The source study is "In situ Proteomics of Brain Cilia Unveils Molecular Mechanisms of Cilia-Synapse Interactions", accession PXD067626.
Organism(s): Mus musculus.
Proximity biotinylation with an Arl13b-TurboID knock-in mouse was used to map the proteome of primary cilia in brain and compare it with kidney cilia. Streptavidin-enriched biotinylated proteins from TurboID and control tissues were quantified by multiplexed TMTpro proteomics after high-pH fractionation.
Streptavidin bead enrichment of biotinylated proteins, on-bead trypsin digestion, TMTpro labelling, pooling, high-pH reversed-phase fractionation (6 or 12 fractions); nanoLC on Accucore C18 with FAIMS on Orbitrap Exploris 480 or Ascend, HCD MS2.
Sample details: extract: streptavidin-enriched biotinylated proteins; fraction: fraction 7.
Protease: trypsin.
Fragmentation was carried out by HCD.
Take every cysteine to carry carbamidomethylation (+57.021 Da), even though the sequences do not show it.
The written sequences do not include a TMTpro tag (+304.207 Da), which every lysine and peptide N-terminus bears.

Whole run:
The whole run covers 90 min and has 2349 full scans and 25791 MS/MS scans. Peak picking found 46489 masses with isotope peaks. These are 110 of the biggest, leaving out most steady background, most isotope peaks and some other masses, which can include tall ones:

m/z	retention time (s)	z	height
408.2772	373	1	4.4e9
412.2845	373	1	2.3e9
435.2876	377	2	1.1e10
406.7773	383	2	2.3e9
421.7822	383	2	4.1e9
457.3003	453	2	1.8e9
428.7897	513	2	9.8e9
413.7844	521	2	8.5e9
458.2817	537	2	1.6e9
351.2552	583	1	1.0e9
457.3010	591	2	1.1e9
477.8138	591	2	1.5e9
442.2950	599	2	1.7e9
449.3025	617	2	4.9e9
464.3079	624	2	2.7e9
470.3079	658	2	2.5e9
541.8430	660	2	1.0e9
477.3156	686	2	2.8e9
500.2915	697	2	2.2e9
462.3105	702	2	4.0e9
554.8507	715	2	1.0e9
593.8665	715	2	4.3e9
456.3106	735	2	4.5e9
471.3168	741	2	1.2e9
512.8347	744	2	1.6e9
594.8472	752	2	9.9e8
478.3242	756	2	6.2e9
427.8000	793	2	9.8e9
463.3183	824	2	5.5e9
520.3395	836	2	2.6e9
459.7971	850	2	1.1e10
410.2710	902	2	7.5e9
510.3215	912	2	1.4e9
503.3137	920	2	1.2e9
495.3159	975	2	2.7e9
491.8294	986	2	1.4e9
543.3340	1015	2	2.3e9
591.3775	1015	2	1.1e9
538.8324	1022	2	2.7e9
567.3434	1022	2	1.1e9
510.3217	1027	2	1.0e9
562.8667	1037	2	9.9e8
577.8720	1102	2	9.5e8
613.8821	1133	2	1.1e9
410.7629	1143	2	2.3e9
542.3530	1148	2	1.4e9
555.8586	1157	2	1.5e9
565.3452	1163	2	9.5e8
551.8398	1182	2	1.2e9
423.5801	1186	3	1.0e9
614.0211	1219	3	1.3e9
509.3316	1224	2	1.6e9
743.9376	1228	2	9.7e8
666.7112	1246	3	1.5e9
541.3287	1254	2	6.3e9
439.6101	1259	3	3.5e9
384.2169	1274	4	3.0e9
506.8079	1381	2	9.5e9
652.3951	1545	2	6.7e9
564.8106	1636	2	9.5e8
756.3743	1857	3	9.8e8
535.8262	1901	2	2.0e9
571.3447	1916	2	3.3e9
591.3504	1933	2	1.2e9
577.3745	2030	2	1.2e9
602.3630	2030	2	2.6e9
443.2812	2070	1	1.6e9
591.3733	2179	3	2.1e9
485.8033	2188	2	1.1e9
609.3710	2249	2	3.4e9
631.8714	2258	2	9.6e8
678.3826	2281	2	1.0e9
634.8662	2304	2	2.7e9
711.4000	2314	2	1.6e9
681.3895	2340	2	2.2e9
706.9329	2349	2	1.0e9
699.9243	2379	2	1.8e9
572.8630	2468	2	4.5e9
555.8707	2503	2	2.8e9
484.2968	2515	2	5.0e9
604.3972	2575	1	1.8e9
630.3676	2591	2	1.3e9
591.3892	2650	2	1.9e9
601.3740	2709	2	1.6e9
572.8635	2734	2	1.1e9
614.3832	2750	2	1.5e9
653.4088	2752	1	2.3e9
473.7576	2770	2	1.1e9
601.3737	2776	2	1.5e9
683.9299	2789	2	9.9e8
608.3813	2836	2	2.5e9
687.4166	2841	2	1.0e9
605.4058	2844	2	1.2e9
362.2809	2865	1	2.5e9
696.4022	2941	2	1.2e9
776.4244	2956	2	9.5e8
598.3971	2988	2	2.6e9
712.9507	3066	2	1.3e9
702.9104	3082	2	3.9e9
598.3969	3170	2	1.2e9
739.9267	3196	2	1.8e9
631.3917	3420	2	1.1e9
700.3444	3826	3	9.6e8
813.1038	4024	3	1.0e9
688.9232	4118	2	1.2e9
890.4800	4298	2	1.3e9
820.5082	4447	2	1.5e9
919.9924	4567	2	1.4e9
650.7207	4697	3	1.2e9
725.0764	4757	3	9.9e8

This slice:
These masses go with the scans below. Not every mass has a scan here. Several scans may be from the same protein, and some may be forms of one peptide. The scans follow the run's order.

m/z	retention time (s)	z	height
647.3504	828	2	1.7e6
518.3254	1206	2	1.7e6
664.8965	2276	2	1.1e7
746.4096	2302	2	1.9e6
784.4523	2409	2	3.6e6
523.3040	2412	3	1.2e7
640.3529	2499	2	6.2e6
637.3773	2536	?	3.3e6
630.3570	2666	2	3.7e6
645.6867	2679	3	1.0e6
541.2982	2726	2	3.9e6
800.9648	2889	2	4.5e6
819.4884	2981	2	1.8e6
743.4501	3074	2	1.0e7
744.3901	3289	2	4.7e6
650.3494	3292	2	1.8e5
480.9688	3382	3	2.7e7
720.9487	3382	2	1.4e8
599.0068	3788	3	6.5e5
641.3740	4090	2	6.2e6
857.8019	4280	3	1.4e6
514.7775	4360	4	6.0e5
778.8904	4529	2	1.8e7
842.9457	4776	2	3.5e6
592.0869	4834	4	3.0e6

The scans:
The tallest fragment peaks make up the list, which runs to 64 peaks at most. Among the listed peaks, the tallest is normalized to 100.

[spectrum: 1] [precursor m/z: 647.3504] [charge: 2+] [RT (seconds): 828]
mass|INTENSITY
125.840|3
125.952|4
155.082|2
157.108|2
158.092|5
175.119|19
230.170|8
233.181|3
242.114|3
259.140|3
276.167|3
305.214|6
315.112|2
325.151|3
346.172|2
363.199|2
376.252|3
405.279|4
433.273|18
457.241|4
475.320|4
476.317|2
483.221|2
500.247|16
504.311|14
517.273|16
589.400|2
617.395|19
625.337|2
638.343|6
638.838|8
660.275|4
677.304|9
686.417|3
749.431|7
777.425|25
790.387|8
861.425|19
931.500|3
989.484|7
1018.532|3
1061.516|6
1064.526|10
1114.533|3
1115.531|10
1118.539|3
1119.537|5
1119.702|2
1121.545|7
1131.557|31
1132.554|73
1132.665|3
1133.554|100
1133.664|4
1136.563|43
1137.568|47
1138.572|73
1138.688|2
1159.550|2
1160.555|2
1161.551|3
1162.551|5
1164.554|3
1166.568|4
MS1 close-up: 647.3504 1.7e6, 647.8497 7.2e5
Candidate sequences:
1) QALCPGSTR (confidence 99%)
Interpreted peaks:
157.11: y1-H2O
158.09: y1-NH3
175.12: y1
242.11: int. PGS
259.14: y5^2
276.17: y2
305.21: cleaved tag
315.11: int. CPG
346.17: y3-NH3
363.20: y3
405.28: a1
433.27: b1
476.32: a2
500.25: y5-NH3
504.31: b2
517.27: y5
589.40: a3
617.40: b3
638.34: prec-H2O^2
638.84: prec-NH3^2
660.28: y6-NH3
677.30: y6
749.43: a4
777.43: b4
790.39: y7
861.43: y8
931.50: b6
1018.53: b7

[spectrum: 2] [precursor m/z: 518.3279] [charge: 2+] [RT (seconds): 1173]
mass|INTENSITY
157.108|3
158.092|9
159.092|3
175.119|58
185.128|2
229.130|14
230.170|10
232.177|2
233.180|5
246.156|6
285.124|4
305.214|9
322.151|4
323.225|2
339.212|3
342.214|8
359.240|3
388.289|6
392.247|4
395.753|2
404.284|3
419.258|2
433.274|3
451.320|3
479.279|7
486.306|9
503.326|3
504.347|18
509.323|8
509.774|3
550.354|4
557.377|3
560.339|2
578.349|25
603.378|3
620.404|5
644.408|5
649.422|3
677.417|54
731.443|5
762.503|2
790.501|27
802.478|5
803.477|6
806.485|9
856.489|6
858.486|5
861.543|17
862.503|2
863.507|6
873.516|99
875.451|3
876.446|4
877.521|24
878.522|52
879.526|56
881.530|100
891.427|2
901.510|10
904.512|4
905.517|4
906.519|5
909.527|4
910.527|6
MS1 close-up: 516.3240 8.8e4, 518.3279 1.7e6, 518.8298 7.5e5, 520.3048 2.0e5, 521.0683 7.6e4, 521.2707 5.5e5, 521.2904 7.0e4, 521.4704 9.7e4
Candidate sequences:
1) SSVVIAR (confidence 99%)
Interpreted peaks:
157.11: y1-H2O
158.09: y1-NH3
175.12: y1
229.13: y2-NH3
246.16: y2
305.21: cleaved tag
342.21: y3-NH3
359.24: y3
392.25: b1
479.28: b2
509.32: prec-H2O^2
550.35: a3
557.38: y5
560.34: b3-H2O
578.35: b3
644.41: y6
649.42: a4
677.42: b4
762.50: a5
790.50: b5
861.54: b6

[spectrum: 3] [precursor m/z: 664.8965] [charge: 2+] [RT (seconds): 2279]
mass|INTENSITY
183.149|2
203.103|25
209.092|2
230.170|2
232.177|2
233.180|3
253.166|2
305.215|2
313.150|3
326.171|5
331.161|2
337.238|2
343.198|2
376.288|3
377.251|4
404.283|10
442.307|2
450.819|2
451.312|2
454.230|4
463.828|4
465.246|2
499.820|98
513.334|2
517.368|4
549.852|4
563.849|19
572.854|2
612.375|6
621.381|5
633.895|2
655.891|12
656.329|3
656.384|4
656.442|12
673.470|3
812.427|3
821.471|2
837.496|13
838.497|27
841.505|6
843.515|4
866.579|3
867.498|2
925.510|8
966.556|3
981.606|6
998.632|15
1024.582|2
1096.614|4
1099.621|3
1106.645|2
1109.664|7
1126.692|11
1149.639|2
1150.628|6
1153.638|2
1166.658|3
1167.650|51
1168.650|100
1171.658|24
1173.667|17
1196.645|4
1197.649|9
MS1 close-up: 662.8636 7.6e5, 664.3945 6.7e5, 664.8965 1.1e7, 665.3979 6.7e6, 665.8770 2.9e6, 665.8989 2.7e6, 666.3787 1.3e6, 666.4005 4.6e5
Candidate sequences:
1) VIRPLDQPS (confidence 99%)
Interpreted peaks:
203.10: y2
305.22: cleaved tag
313.15: y3-H2O
326.17: int. PLD
331.16: y3
376.29: a1
377.25: b4-NH3^2
404.28: b1
442.31: b5^2
454.23: int. PLDQ
499.82: b6^2
517.37: b2
563.85: b7^2
612.38: b8^2
655.89: prec-H2O^2
656.33: y6
656.38: prec-NH3^2
656.44: b3-NH3
673.47: b3
812.43: y7
866.58: b5-NH3
925.51: y8
981.61: b6-NH3
998.63: b6
1109.66: b7-NH3
1126.69: b7

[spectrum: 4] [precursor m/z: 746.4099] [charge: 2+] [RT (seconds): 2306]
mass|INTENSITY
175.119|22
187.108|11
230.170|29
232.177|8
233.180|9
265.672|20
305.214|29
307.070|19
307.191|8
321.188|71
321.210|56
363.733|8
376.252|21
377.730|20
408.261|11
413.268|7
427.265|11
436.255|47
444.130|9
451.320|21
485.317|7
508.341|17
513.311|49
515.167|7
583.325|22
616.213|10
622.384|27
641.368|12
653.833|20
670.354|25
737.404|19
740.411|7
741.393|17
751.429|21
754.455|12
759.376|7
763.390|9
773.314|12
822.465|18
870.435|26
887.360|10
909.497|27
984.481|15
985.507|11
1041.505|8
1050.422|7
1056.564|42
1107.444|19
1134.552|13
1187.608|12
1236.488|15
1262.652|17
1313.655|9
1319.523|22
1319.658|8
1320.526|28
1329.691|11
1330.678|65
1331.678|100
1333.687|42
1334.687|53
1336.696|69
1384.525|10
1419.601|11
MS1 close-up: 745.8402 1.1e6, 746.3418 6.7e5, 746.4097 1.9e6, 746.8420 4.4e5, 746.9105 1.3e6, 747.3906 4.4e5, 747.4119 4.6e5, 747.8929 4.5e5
Candidate sequences:
1) MFSAENGK (confidence 99%)
Interpreted peaks:
305.21: cleaved tag
408.26: a1
436.26: b1
451.32: y1
508.34: y2
583.33: b2
622.38: y3
670.35: b3
737.40: prec-H2O^2
741.39: b4
751.43: y4
822.47: y5
870.44: b5
909.50: y6
984.48: b6
1041.51: b7
1056.56: y7

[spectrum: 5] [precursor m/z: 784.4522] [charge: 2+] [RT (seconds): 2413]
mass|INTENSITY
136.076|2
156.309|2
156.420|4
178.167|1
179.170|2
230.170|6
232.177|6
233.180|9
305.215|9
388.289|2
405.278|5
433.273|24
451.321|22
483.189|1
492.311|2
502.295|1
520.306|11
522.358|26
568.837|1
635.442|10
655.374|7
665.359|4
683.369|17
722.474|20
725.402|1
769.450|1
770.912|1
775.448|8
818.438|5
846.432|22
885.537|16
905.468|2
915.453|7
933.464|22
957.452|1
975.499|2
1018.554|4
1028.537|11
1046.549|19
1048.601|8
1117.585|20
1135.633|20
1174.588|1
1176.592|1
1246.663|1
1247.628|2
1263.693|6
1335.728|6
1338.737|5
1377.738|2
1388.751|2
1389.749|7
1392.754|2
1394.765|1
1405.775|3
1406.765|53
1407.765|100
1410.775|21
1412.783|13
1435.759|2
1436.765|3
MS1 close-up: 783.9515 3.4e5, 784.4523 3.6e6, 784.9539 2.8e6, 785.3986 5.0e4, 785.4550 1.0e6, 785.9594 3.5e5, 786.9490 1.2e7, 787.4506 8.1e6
Candidate sequences:
1) QSYYSIAK (confidence 99%)
Interpreted peaks:
136.08: Y immonium
305.22: cleaved tag
405.28: a1
433.27: b1
451.32: y1
492.31: a2
502.30: b2-H2O
520.31: b2
522.36: y2
635.44: y3
655.37: a3
665.36: b3-H2O
683.37: b3
722.47: y4
775.45: prec-H2O^2
818.44: a4
846.43: b4
885.54: y5
905.47: a5
915.45: b5-H2O
933.46: b5
1018.55: a6
1028.54: b6-H2O
1046.55: b6
1048.60: y6
1117.59: b7
1135.63: y7

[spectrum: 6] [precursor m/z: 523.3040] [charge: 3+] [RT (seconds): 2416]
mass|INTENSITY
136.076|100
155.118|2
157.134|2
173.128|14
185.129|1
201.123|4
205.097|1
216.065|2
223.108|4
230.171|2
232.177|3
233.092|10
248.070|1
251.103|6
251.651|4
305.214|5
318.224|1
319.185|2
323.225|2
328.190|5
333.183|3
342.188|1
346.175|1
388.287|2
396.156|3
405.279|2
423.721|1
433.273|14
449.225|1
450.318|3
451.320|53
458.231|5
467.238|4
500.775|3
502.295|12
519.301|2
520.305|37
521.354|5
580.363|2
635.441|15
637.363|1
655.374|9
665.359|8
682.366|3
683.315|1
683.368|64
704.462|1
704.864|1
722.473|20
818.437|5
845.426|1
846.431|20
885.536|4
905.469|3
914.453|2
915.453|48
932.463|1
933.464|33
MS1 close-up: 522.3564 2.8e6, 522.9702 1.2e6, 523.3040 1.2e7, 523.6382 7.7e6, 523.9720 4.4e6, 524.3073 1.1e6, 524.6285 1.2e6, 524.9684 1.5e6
The same neutral mass as scan 5, at another charge and at about the same time. Shared peaks include that scan's b2, b3, b4, b5, y1, y3, y4 and y5.
Candidate sequences:
1) QSYYSIAK (confidence 99%)
Interpreted peaks:
136.08: Y immonium
157.13: int. IA-CO
173.13: int. SI-CO
185.13: int. IA
201.12: int. SI
223.11: int. SY-CO
233.09: int. SY-H2O
251.10: int. SY
305.21: cleaved tag
318.22: y3^2
405.28: a1
433.27: b1
451.32: y1
502.30: b2-H2O
520.31: b2
635.44: y3
655.37: a3
665.36: b3-H2O
683.37: b3
704.46: y4-H2O
722.47: y4
818.44: a4
846.43: b4
885.54: y5
905.47: a5
915.45: b5-H2O
933.46: b5

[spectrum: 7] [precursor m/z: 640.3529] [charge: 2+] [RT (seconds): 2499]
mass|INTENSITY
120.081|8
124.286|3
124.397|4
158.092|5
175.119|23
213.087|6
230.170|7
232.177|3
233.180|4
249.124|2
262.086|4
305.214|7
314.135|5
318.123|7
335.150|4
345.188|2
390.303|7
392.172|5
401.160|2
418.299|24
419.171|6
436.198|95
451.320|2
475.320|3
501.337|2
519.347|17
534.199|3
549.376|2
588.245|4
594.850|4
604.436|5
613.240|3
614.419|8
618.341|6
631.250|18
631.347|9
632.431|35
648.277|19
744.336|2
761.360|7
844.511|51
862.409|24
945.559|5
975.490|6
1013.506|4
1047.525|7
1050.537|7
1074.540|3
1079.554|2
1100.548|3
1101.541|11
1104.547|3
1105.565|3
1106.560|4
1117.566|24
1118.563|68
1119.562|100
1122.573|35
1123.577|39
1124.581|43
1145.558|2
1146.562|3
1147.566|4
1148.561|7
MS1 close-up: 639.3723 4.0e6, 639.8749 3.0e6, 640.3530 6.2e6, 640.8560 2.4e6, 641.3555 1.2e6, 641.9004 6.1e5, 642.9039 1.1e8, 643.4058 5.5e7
Candidate sequences:
1) LTLPDTCR (confidence 99%)
Interpreted peaks:
158.09: y1-NH3
175.12: y1
213.09: int. PD
262.09: int. TC
305.21: cleaved tag
314.14: int. PDT
318.12: y2-NH3
335.15: y2
390.30: a1
418.30: b1
419.17: y3-NH3
436.20: y3
501.34: b2-H2O
519.35: b2
534.20: y4-NH3
604.44: a3
614.42: b3-H2O
631.25: y5-NH3
631.35: prec-H2O^2
632.43: b3
648.28: y5
744.34: y6-NH3
761.36: y6
844.51: b5
862.41: y7
945.56: b6

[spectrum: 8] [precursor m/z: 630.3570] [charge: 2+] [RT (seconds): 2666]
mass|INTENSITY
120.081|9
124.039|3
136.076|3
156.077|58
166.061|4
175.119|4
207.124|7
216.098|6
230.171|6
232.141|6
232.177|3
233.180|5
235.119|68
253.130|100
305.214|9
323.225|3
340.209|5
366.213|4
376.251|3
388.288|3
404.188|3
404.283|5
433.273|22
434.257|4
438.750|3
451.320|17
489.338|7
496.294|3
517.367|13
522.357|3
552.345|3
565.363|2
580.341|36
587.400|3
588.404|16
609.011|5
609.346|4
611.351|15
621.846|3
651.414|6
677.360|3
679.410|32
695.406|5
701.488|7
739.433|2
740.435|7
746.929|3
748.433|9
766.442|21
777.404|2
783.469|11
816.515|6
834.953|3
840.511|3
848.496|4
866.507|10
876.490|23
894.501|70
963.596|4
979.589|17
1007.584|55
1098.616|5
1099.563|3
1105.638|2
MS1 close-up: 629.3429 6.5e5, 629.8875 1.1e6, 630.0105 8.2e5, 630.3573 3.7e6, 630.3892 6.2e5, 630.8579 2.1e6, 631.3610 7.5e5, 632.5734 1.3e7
Candidate sequences:
1) QFVSQLPH (confidence 99%)
Interpreted peaks:
120.08: F immonium
156.08: y1
216.10: int. SQ
235.12: y2-H2O
253.13: y2
305.21: cleaved tag
366.21: y3
433.27: b1
552.35: a2
580.34: b2
621.85: prec-NH3^2
651.41: a3
679.41: b3
748.43: b4-H2O
766.44: b4
866.51: a5
876.49: b5-H2O
894.50: b5
979.59: a6
1007.58: b6

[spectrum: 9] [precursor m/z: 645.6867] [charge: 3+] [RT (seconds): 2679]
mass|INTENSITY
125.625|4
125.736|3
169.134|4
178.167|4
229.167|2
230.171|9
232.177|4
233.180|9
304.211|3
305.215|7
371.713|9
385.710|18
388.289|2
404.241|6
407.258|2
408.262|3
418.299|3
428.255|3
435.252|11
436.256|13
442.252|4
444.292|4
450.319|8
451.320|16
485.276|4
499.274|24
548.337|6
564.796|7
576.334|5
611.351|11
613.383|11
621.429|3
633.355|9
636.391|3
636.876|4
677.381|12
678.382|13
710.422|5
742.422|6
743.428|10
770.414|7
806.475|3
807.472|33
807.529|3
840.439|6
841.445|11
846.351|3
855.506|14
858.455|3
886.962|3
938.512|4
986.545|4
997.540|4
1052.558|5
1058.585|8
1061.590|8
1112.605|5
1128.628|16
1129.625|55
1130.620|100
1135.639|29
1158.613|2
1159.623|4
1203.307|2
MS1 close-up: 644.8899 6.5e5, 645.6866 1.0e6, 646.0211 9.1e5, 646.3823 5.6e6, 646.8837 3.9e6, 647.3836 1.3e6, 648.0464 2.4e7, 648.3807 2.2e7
Candidate sequences:
1) GVDGHLNMPVCK (confidence 99%)
Interpreted peaks:
305.22: cleaved tag
385.71: b5^2
404.24: y4^2
442.25: b6^2
451.32: y1
499.27: b7^2
548.34: a3
564.80: b8^2
576.33: b3
611.35: y2
633.36: b4
710.42: y3
742.42: a5
770.41: b5
807.47: y4
938.51: y5
997.54: b7
1052.56: y6

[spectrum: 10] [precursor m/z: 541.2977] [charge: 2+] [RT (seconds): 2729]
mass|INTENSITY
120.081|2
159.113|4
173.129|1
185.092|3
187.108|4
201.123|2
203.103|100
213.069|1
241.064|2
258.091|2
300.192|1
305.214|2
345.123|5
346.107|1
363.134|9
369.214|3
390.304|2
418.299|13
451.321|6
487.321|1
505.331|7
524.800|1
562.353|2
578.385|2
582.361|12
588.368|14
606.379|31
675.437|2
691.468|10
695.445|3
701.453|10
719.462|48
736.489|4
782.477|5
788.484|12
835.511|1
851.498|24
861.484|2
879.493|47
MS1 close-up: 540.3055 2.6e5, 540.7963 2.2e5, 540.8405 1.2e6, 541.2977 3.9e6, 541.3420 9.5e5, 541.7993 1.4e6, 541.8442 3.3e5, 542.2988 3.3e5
Candidate sequences:
1) LSTLCPS (confidence 98%)
Interpreted peaks:
185.09: y2-H2O
203.10: y2
258.09: int. CP
305.21: cleaved tag
345.12: y3-H2O
363.13: y3
390.30: a1
418.30: b1
487.32: b2-H2O
505.33: b2
578.39: a3
588.37: b3-H2O
606.38: b3
691.47: a4
701.45: b4-H2O
719.46: b4
851.50: a5
861.48: b5-H2O
879.49: b5

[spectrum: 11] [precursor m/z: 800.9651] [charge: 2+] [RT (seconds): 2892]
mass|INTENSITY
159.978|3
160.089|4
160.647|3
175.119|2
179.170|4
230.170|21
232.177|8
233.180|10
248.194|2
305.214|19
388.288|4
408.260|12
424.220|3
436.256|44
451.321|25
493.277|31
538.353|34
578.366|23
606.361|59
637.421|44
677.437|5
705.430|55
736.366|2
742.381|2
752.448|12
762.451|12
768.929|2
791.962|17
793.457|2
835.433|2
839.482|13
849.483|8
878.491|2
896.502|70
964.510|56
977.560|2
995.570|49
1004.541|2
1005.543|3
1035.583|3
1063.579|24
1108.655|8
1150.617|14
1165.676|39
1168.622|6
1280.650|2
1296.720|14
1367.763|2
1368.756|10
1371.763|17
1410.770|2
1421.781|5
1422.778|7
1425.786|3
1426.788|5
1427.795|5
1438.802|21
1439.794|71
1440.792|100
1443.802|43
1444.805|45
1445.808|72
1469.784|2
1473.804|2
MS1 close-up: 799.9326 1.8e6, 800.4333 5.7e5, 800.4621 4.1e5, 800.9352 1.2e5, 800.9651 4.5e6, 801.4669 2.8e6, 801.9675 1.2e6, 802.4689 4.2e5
Candidate sequences:
1) MGIVGSDVSK (confidence 99%)
Interpreted peaks:
305.21: cleaved tag
408.26: a1
436.26: b1
451.32: y1
493.28: b2
538.35: y2
578.37: a3
606.36: b3
637.42: y3
677.44: a4
705.43: b4
752.45: y4
762.45: b5
791.96: prec-H2O^2
839.48: y5
849.48: b6
878.49: y6-H2O
896.50: y6
964.51: b7
977.56: y7-H2O
995.57: y7
1035.58: a8
1063.58: b8
1108.66: y8
1150.62: b9
1165.68: y9

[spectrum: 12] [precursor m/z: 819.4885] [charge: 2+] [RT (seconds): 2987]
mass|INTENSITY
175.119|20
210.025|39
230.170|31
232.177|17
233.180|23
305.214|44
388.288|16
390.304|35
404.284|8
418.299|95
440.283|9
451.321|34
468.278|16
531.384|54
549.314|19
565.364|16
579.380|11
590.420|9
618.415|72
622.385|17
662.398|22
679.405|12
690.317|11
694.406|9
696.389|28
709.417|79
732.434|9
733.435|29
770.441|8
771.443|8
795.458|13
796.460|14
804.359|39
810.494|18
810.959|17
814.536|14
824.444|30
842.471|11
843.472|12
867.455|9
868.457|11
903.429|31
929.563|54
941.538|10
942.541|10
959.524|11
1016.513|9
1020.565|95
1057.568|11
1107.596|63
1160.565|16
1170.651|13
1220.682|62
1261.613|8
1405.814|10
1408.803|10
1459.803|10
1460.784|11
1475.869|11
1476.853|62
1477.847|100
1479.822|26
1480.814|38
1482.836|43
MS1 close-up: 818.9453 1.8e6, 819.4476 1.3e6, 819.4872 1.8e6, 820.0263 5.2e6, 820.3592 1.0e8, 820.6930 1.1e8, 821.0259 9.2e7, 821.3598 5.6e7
Candidate sequences:
1) ILSPVDSGNK (confidence 99%)
Interpreted peaks:
305.21: cleaved tag
390.30: a1
418.30: b1
451.32: y1
531.38: b2
565.36: y2
590.42: a3
618.42: b3
622.39: y3
709.42: y4
814.54: b5
824.44: y5
929.56: b6
1020.57: y7
1107.60: y8
1220.68: y9

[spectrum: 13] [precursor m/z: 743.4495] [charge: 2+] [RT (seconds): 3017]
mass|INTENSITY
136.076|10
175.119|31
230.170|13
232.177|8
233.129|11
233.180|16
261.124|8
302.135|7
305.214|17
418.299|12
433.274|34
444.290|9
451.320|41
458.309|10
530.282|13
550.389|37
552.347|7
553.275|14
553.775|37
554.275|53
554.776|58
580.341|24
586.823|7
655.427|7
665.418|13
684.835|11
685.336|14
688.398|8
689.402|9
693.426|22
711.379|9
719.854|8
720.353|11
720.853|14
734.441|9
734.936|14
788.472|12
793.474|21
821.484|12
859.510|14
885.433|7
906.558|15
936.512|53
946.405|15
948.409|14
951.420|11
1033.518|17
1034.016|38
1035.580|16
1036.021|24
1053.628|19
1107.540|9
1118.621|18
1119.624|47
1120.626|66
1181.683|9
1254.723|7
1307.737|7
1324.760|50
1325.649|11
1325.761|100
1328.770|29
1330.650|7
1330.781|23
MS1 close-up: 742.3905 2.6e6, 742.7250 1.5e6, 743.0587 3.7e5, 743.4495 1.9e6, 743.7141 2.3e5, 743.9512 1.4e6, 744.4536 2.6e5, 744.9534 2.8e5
Candidate sequences:
1) QFIQDVK (confidence 99%)
Interpreted peaks:
305.21: cleaved tag
433.27: b1
451.32: y1
550.39: y2
552.35: a2
580.34: b2
665.42: y3
693.43: b3
734.44: prec-H2O^2
734.94: prec-NH3^2
793.47: y4
821.48: b4
906.56: y5
936.51: b5
1035.58: b6
1053.63: y6

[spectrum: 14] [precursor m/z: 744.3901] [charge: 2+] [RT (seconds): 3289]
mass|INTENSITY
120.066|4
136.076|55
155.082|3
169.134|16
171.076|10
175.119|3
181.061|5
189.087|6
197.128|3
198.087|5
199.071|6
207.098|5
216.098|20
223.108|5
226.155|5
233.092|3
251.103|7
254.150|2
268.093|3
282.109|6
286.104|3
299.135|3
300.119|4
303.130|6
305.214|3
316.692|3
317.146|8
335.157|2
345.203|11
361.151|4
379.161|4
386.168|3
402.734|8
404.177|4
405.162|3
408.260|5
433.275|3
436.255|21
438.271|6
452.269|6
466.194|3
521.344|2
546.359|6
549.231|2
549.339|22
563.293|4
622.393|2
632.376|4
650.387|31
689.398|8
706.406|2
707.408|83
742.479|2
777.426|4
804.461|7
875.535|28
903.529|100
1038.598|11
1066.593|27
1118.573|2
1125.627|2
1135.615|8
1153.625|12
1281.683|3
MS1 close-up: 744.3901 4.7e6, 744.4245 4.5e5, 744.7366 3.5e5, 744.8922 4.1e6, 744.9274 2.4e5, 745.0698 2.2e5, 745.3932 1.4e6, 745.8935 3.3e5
Candidate sequences:
1) MLTGPVYSQST (confidence 99%)
Interpreted peaks:
120.07: y1
136.08: Y immonium
155.08: int. GP
169.13: int. PV-CO
189.09: y2-H2O
197.13: int. PV
198.09: int. SQ-H2O
207.10: y2
216.10: int. SQ
223.11: int. YS-CO
233.09: int. YS-H2O
251.10: int. YS
254.15: int. GPV
303.13: int. SQS
305.21: cleaved tag
317.15: y3-H2O
335.16: y3
361.15: int. YSQ-H2O
379.16: int. YSQ
404.18: y4-H2O
405.16: y4-NH3
408.26: a1
436.26: b1
466.19: int. YSQS
521.34: a2
549.34: b2
622.39: a3
632.38: b3-H2O
650.39: b3
689.40: b4-H2O
707.41: b4
804.46: b5
875.54: a6
903.53: b6
1038.60: a7
1066.59: b7
1125.63: a8
1135.62: b8-H2O
1153.63: b8
1281.68: b9

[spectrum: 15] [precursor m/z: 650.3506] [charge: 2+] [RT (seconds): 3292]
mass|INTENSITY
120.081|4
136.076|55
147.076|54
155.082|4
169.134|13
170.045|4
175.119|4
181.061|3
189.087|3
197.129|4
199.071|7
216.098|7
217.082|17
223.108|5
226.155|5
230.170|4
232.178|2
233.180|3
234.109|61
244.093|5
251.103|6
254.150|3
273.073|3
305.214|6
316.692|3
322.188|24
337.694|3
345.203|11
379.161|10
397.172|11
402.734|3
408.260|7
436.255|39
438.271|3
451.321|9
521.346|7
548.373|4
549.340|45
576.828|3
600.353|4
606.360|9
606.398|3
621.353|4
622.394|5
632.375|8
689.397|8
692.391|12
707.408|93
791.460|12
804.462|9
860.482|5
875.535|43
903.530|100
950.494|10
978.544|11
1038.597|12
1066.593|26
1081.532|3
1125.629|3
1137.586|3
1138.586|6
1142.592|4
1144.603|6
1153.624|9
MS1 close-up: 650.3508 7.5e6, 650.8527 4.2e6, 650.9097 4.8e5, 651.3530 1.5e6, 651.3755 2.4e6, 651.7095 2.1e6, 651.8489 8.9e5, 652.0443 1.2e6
Compared with scan 14, this peptide measures about 188.08 Da lighter. Recurring here: scan 14's b1, b2, b4, b5, b6, b7 and b8. Moved by the same mass: scan 14's y3 to 147.08 (y1 here).
Candidate sequences:
1) MLTGPVYSQ (confidence 99%)
Interpreted peaks:
136.08: Y immonium
147.08: y1
155.08: int. GP
169.13: int. PV-CO
197.13: int. PV
216.10: y2-H2O
217.08: y2-NH3
223.11: int. YS-CO
234.11: y2
251.10: int. YS
254.15: int. GPV
305.21: cleaved tag
379.16: y3-H2O
397.17: y3
408.26: a1
436.26: b1
521.35: a2
549.34: b2
622.39: a3
632.38: b3-H2O
689.40: b4-H2O
707.41: b4
804.46: b5
875.54: a6
903.53: b6
1038.60: a7
1066.59: b7
1125.63: a8
1153.62: b8

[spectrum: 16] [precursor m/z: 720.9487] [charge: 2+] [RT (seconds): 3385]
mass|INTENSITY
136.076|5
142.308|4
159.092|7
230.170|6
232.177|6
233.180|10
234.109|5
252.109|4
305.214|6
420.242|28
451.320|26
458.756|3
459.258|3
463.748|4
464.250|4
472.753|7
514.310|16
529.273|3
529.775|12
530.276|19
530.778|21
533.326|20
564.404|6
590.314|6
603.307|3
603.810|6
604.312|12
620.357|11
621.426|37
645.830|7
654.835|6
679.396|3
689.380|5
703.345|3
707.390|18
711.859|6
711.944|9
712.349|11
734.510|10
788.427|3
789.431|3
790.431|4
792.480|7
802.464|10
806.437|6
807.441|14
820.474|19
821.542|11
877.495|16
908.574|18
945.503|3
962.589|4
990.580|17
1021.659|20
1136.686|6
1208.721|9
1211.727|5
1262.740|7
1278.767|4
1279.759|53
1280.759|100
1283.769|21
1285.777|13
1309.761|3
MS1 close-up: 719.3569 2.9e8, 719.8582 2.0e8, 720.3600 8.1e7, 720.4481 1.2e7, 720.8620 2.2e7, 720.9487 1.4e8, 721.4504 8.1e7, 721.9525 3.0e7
Candidate sequences:
1) DISSIGLK (confidence 99%)
Interpreted peaks:
305.21: cleaved tag
420.24: b1
451.32: y1
533.33: b2
564.40: y2
620.36: b3
621.43: y3
679.40: a4
689.38: b4-H2O
707.39: b4
711.94: prec-H2O^2
734.51: y4
792.48: a5
802.46: b5-H2O
820.47: b5
821.54: y5
877.50: b6
908.57: y6
962.59: a7
990.58: b7
1021.66: y7

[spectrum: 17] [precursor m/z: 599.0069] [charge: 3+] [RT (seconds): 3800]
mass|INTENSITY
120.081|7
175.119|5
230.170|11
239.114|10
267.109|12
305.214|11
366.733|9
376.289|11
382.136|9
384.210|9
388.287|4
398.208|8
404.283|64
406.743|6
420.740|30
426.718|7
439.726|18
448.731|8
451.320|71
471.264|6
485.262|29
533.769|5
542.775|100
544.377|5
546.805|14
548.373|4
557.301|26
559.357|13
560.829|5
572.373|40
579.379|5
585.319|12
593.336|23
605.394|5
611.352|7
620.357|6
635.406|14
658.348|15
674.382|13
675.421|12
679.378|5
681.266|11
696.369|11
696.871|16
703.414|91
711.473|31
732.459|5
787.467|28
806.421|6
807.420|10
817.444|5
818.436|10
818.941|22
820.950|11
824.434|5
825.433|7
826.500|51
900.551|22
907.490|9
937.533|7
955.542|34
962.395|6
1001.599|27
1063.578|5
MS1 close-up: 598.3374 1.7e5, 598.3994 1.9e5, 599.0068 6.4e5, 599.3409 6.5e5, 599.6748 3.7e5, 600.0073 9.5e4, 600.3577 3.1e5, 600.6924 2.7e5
Candidate sequences:
1) VPAMHEDLFK (confidence 99%)
Interpreted peaks:
120.08: F immonium
239.11: int. HE-CO
267.11: int. HE
305.21: cleaved tag
376.29: a1
382.14: int. HED
404.28: b1
420.74: b5^2
451.32: y1
485.26: b6^2
533.77: b7-H2O^2
542.78: b7^2
544.38: a3
546.81: y6^2
572.37: b3
593.34: prec-NH3^3
675.42: a4
681.27: int. PAMHED
696.37: y9^2
696.87: y9^2+i
703.41: b4
711.47: y3
826.50: y4
937.53: y5-H2O
955.54: y5

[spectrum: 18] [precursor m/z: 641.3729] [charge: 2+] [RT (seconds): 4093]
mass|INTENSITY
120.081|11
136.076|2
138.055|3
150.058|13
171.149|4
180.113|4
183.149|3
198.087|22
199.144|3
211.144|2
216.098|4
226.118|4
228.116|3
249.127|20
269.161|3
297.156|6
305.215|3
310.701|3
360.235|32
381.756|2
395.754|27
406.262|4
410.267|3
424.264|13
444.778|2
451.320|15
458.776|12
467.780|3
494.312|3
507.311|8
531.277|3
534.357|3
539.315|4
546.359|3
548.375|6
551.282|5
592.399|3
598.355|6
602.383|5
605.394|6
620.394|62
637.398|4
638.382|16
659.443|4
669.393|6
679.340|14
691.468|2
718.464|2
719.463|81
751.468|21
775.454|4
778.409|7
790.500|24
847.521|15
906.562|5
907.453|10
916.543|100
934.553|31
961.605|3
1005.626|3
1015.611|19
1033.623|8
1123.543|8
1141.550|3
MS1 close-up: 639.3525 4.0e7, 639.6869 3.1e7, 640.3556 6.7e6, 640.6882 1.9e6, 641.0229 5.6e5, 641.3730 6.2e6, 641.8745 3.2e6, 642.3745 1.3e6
Candidate sequences:
1) TTLVAGSVVM (confidence 99%)
Interpreted peaks:
150.06: y1
171.15: int. VV-CO
198.09: int. AGS-H2O
199.14: int. VV
216.10: int. AGS
249.13: y2
305.22: cleaved tag
406.26: b1
507.31: b2
592.40: a3
602.38: b3-H2O
620.39: b3
691.47: a4
719.46: b4
790.50: b5
847.52: b6
906.56: a7
916.54: b7-H2O
934.55: b7
1005.63: a8
1015.61: b8-H2O
1033.62: b8

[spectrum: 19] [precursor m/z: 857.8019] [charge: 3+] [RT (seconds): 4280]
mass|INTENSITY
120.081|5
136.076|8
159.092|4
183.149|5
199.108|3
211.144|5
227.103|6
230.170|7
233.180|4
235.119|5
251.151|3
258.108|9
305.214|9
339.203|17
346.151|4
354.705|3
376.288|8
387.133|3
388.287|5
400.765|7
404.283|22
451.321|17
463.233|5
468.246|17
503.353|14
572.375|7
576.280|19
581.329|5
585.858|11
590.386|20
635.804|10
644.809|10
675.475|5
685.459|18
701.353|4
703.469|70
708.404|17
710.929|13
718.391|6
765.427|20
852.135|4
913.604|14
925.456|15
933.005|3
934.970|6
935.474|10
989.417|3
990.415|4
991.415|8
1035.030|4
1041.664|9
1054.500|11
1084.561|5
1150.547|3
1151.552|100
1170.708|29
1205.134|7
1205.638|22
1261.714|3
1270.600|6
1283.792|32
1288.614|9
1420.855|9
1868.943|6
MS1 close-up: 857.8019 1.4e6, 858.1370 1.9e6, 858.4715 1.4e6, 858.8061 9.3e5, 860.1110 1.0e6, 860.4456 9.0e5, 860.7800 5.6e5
Candidate sequences:
1) VVSLPLQEIHPECGPCK (confidence 99%)
Interpreted peaks:
183.15: int. LP-CO
199.11: int. PE-CO
211.14: int. LP
227.10: int. PE
235.12: int. HP
251.15: int. IH
258.11: int. QE
305.21: cleaved tag
339.20: int. PLQ
354.71: y3^2
376.29: a1
387.13: int. PEC
404.28: b1
451.32: y1
463.23: y5^2
468.25: int. PLQE
503.35: b2
572.38: b3-H2O
576.28: y7^2
581.33: int. PLQEI
590.39: b3
635.80: y8-H2O^2
644.81: y8^2
675.48: a4
685.46: b4-H2O
701.35: y9^2
703.47: b4
708.40: y3
710.93: b10^2
718.39: int. PLQEIH
765.43: y4
852.14: prec-NH3^3
913.60: b6
925.46: y5
934.97: y13^2
935.47: y13^2+i
1035.03: y15^2
1041.66: b7
1054.50: y6
1084.56: y16^2
1151.55: y7
1170.71: b8
1270.60: y8-H2O
1283.79: b9
1288.61: y8
1420.86: b10
1868.94: y13

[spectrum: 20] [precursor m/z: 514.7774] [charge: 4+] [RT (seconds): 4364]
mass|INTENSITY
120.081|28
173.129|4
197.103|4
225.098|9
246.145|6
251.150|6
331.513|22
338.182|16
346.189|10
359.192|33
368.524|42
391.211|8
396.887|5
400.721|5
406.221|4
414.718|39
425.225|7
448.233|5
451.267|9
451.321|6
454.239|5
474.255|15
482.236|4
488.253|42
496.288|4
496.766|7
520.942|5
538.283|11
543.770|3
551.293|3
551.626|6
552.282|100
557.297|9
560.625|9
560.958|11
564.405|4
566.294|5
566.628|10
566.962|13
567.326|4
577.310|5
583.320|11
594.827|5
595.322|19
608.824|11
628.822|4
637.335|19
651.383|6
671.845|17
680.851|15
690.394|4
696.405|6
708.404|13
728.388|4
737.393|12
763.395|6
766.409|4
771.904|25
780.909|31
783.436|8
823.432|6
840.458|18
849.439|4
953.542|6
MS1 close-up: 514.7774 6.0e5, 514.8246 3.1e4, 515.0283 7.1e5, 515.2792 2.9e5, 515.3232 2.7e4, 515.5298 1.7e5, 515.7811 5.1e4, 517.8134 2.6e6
Candidate sequences:
1) DRDHFQLGSLSHLLN (confidence 99%)
Interpreted peaks:
120.08: F immonium
197.10: int. SH-CO
225.10: int. SH
246.15: y2
251.15: int. HL
338.18: int. LSH
346.19: b3^2
368.52: b6^3
406.22: b7^3
414.72: b4^2
425.23: b8^3
451.27: int. LSHL
454.24: b9^3
488.25: b5^2
496.29: y4
520.94: b11^3
543.77: b6-NH3^2
552.28: b6^2
566.29: y5-NH3
566.63: b12^3
566.96: b12^3+i
583.32: y5
608.82: b7^2
628.82: b8-NH3^2
637.34: b8^2
671.85: b9-H2O^2
680.85: b9^2
696.41: y6
728.39: b10-H2O^2
737.39: b10^2
766.41: y7-NH3
771.90: b11-H2O^2
780.91: b11^2
783.44: y7
823.43: y8-NH3
840.46: y8
849.44: b12^2
953.54: y9

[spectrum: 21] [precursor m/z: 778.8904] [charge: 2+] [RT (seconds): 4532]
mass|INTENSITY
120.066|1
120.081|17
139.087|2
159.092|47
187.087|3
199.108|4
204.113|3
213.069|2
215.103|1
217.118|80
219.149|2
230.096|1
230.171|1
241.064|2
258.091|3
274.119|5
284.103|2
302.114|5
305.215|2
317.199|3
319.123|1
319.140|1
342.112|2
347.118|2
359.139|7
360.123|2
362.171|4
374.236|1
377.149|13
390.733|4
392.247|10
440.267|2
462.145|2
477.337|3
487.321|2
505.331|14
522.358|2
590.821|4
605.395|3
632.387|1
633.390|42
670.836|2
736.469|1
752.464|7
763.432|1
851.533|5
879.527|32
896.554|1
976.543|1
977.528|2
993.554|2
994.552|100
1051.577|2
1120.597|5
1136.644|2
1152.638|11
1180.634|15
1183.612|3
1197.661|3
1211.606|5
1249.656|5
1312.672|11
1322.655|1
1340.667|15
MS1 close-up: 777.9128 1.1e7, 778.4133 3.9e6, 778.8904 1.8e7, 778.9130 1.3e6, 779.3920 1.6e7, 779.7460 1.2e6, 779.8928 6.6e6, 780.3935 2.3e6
Candidate sequences:
1) SIQFVDWCPT (confidence 99%)
Interpreted peaks:
120.07: y1
120.08: F immonium
159.09: W immonium
199.11: y2-H2O
215.10: int. VD
217.12: y2
230.10: int. CP-CO
258.09: int. CP
274.12: int. DW-CO
302.11: int. DW
305.22: cleaved tag
319.12: int. WC-CO
347.12: int. WC
359.14: y3-H2O
362.17: int. FVD
377.15: y3
392.25: b1
462.15: int. DWC
477.34: a2
487.32: b2-H2O
505.33: b2
605.40: a3
633.39: b3
763.43: b4-NH3
851.53: a5
879.53: b5
976.54: b6-H2O
977.53: b6-NH3
994.55: b6
1152.64: a7
1180.63: b7
1312.67: a8
1322.66: b8-H2O
1340.67: b8

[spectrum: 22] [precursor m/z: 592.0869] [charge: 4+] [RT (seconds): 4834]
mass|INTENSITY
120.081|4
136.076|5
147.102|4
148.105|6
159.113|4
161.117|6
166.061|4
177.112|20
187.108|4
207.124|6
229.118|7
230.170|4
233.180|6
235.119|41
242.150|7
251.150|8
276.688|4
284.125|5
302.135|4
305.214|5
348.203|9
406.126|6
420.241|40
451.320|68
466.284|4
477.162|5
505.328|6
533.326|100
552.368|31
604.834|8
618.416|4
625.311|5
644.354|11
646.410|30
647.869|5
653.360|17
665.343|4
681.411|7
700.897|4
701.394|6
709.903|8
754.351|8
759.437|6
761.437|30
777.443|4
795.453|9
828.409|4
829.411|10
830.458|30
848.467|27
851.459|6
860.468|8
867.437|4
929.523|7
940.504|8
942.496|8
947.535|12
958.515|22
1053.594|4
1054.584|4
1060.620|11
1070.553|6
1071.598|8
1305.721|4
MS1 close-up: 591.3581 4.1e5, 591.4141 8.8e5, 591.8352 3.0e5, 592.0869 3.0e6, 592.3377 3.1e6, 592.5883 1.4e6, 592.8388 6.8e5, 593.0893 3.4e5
Candidate sequences:
1) DLLDSVLPHLYNETK (confidence 99%)
Interpreted peaks:
136.08: Y immonium
159.11: int. SV-CO
187.11: int. SV
207.12: int. PH-CO
229.12: int. LD
235.12: int. PH
251.15: int. HL
276.69: y2^2
284.13: int. DSV-H2O
302.14: int. DSV
305.21: cleaved tag
348.20: int. LPH
420.24: b1
451.32: y1
505.33: a2
533.33: b2
552.37: y2
604.83: y7^2
618.42: a3
625.31: int. PHLYN
644.35: y8-H2O^2
646.41: b3
647.87: b9^2
653.36: y8^2
681.41: y3
700.90: y9-H2O^2
701.39: y9-NH3^2
709.90: y9^2
754.35: int. PHLYNE
759.44: y10^2
761.44: b4
777.44: y4-H2O
795.45: y4
830.46: b5-H2O
848.47: b5
851.46: y12-H2O^2
860.47: y12^2
929.52: b6-H2O
940.50: y5-H2O
947.54: b6
958.52: y5
1053.59: y6-H2O
1054.58: y6-NH3
1060.62: b7
1071.60: y6
1305.72: y8

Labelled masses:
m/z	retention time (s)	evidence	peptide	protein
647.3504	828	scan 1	QALCPGSTR	Arhgef2
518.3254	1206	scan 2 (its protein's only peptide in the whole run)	SSVVIAR	Ktn1 (rests on one peptide)
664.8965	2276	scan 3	VIRPLDQPS	Cand1
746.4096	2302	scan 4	MFSAENGK	Taldo1
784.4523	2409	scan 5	QSYYSIAK	Cand1
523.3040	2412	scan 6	QSYYSIAK	Cand1
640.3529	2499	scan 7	LTLPDTCR	Ap3b2
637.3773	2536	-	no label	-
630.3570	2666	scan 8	QFVSQLPH	Vps33a
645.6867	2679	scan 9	GVDGHLNMPVCK	Gtf3c1
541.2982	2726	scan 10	LSTLCPS	Cand1
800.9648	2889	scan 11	MGIVGSDVSK	Atp1a1
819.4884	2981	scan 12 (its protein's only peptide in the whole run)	ILSPVDSGNK	Sptb (rests on one peptide)
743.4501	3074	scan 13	QFIQDVK	Cand1
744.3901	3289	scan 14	MLTGPVYSQST	Cand1
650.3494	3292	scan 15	MLTGPVYSQ	Cand1
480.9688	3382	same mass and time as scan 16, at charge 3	DISSIGLK	Cand1
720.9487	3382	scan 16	DISSIGLK	Cand1
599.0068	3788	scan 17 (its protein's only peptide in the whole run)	VPAMHEDLFK	Ecsit (rests on one peptide)
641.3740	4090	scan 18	TTLVAGSVVM	Ap3b2
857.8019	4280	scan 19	VVSLPLQEIHPECGPCK	Gtf3c1
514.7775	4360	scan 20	DRDHFQLGSLSHLLN	Ap3b2
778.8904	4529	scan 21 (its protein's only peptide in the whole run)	SIQFVDWCPT	Tuba1b (or a close relative) (rests on one peptide)
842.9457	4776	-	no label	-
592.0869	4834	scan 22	DLLDSVLPHLYNETK	Cand1

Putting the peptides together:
- Scans 3, 5, 6, 10, 13, 14, 15, 16 and 22: 8 peptides of Cullin-associated NEDD8-dissociated protein 1 (Cand1, Q6ZQ38). These scans cover residues 104-111, 549-557, 778-788, 794-801, 820-826, 1043-1057 and 1130-1136 of its 1230 residues.
- Scans 7, 18 and 20: 3 peptides of AP-3 complex subunit beta-2 (Ap3b2, Q9JME5). These scans cover residues 195-204, 618-632 and 999-1006 of its 1082 residues.
- Scans 9 and 19: 2 peptides of General transcription factor 3C polypeptide 1 (Gtf3c1, Q8K284). These scans cover residues 305-321 and 1976-1987 of its 2101 residues.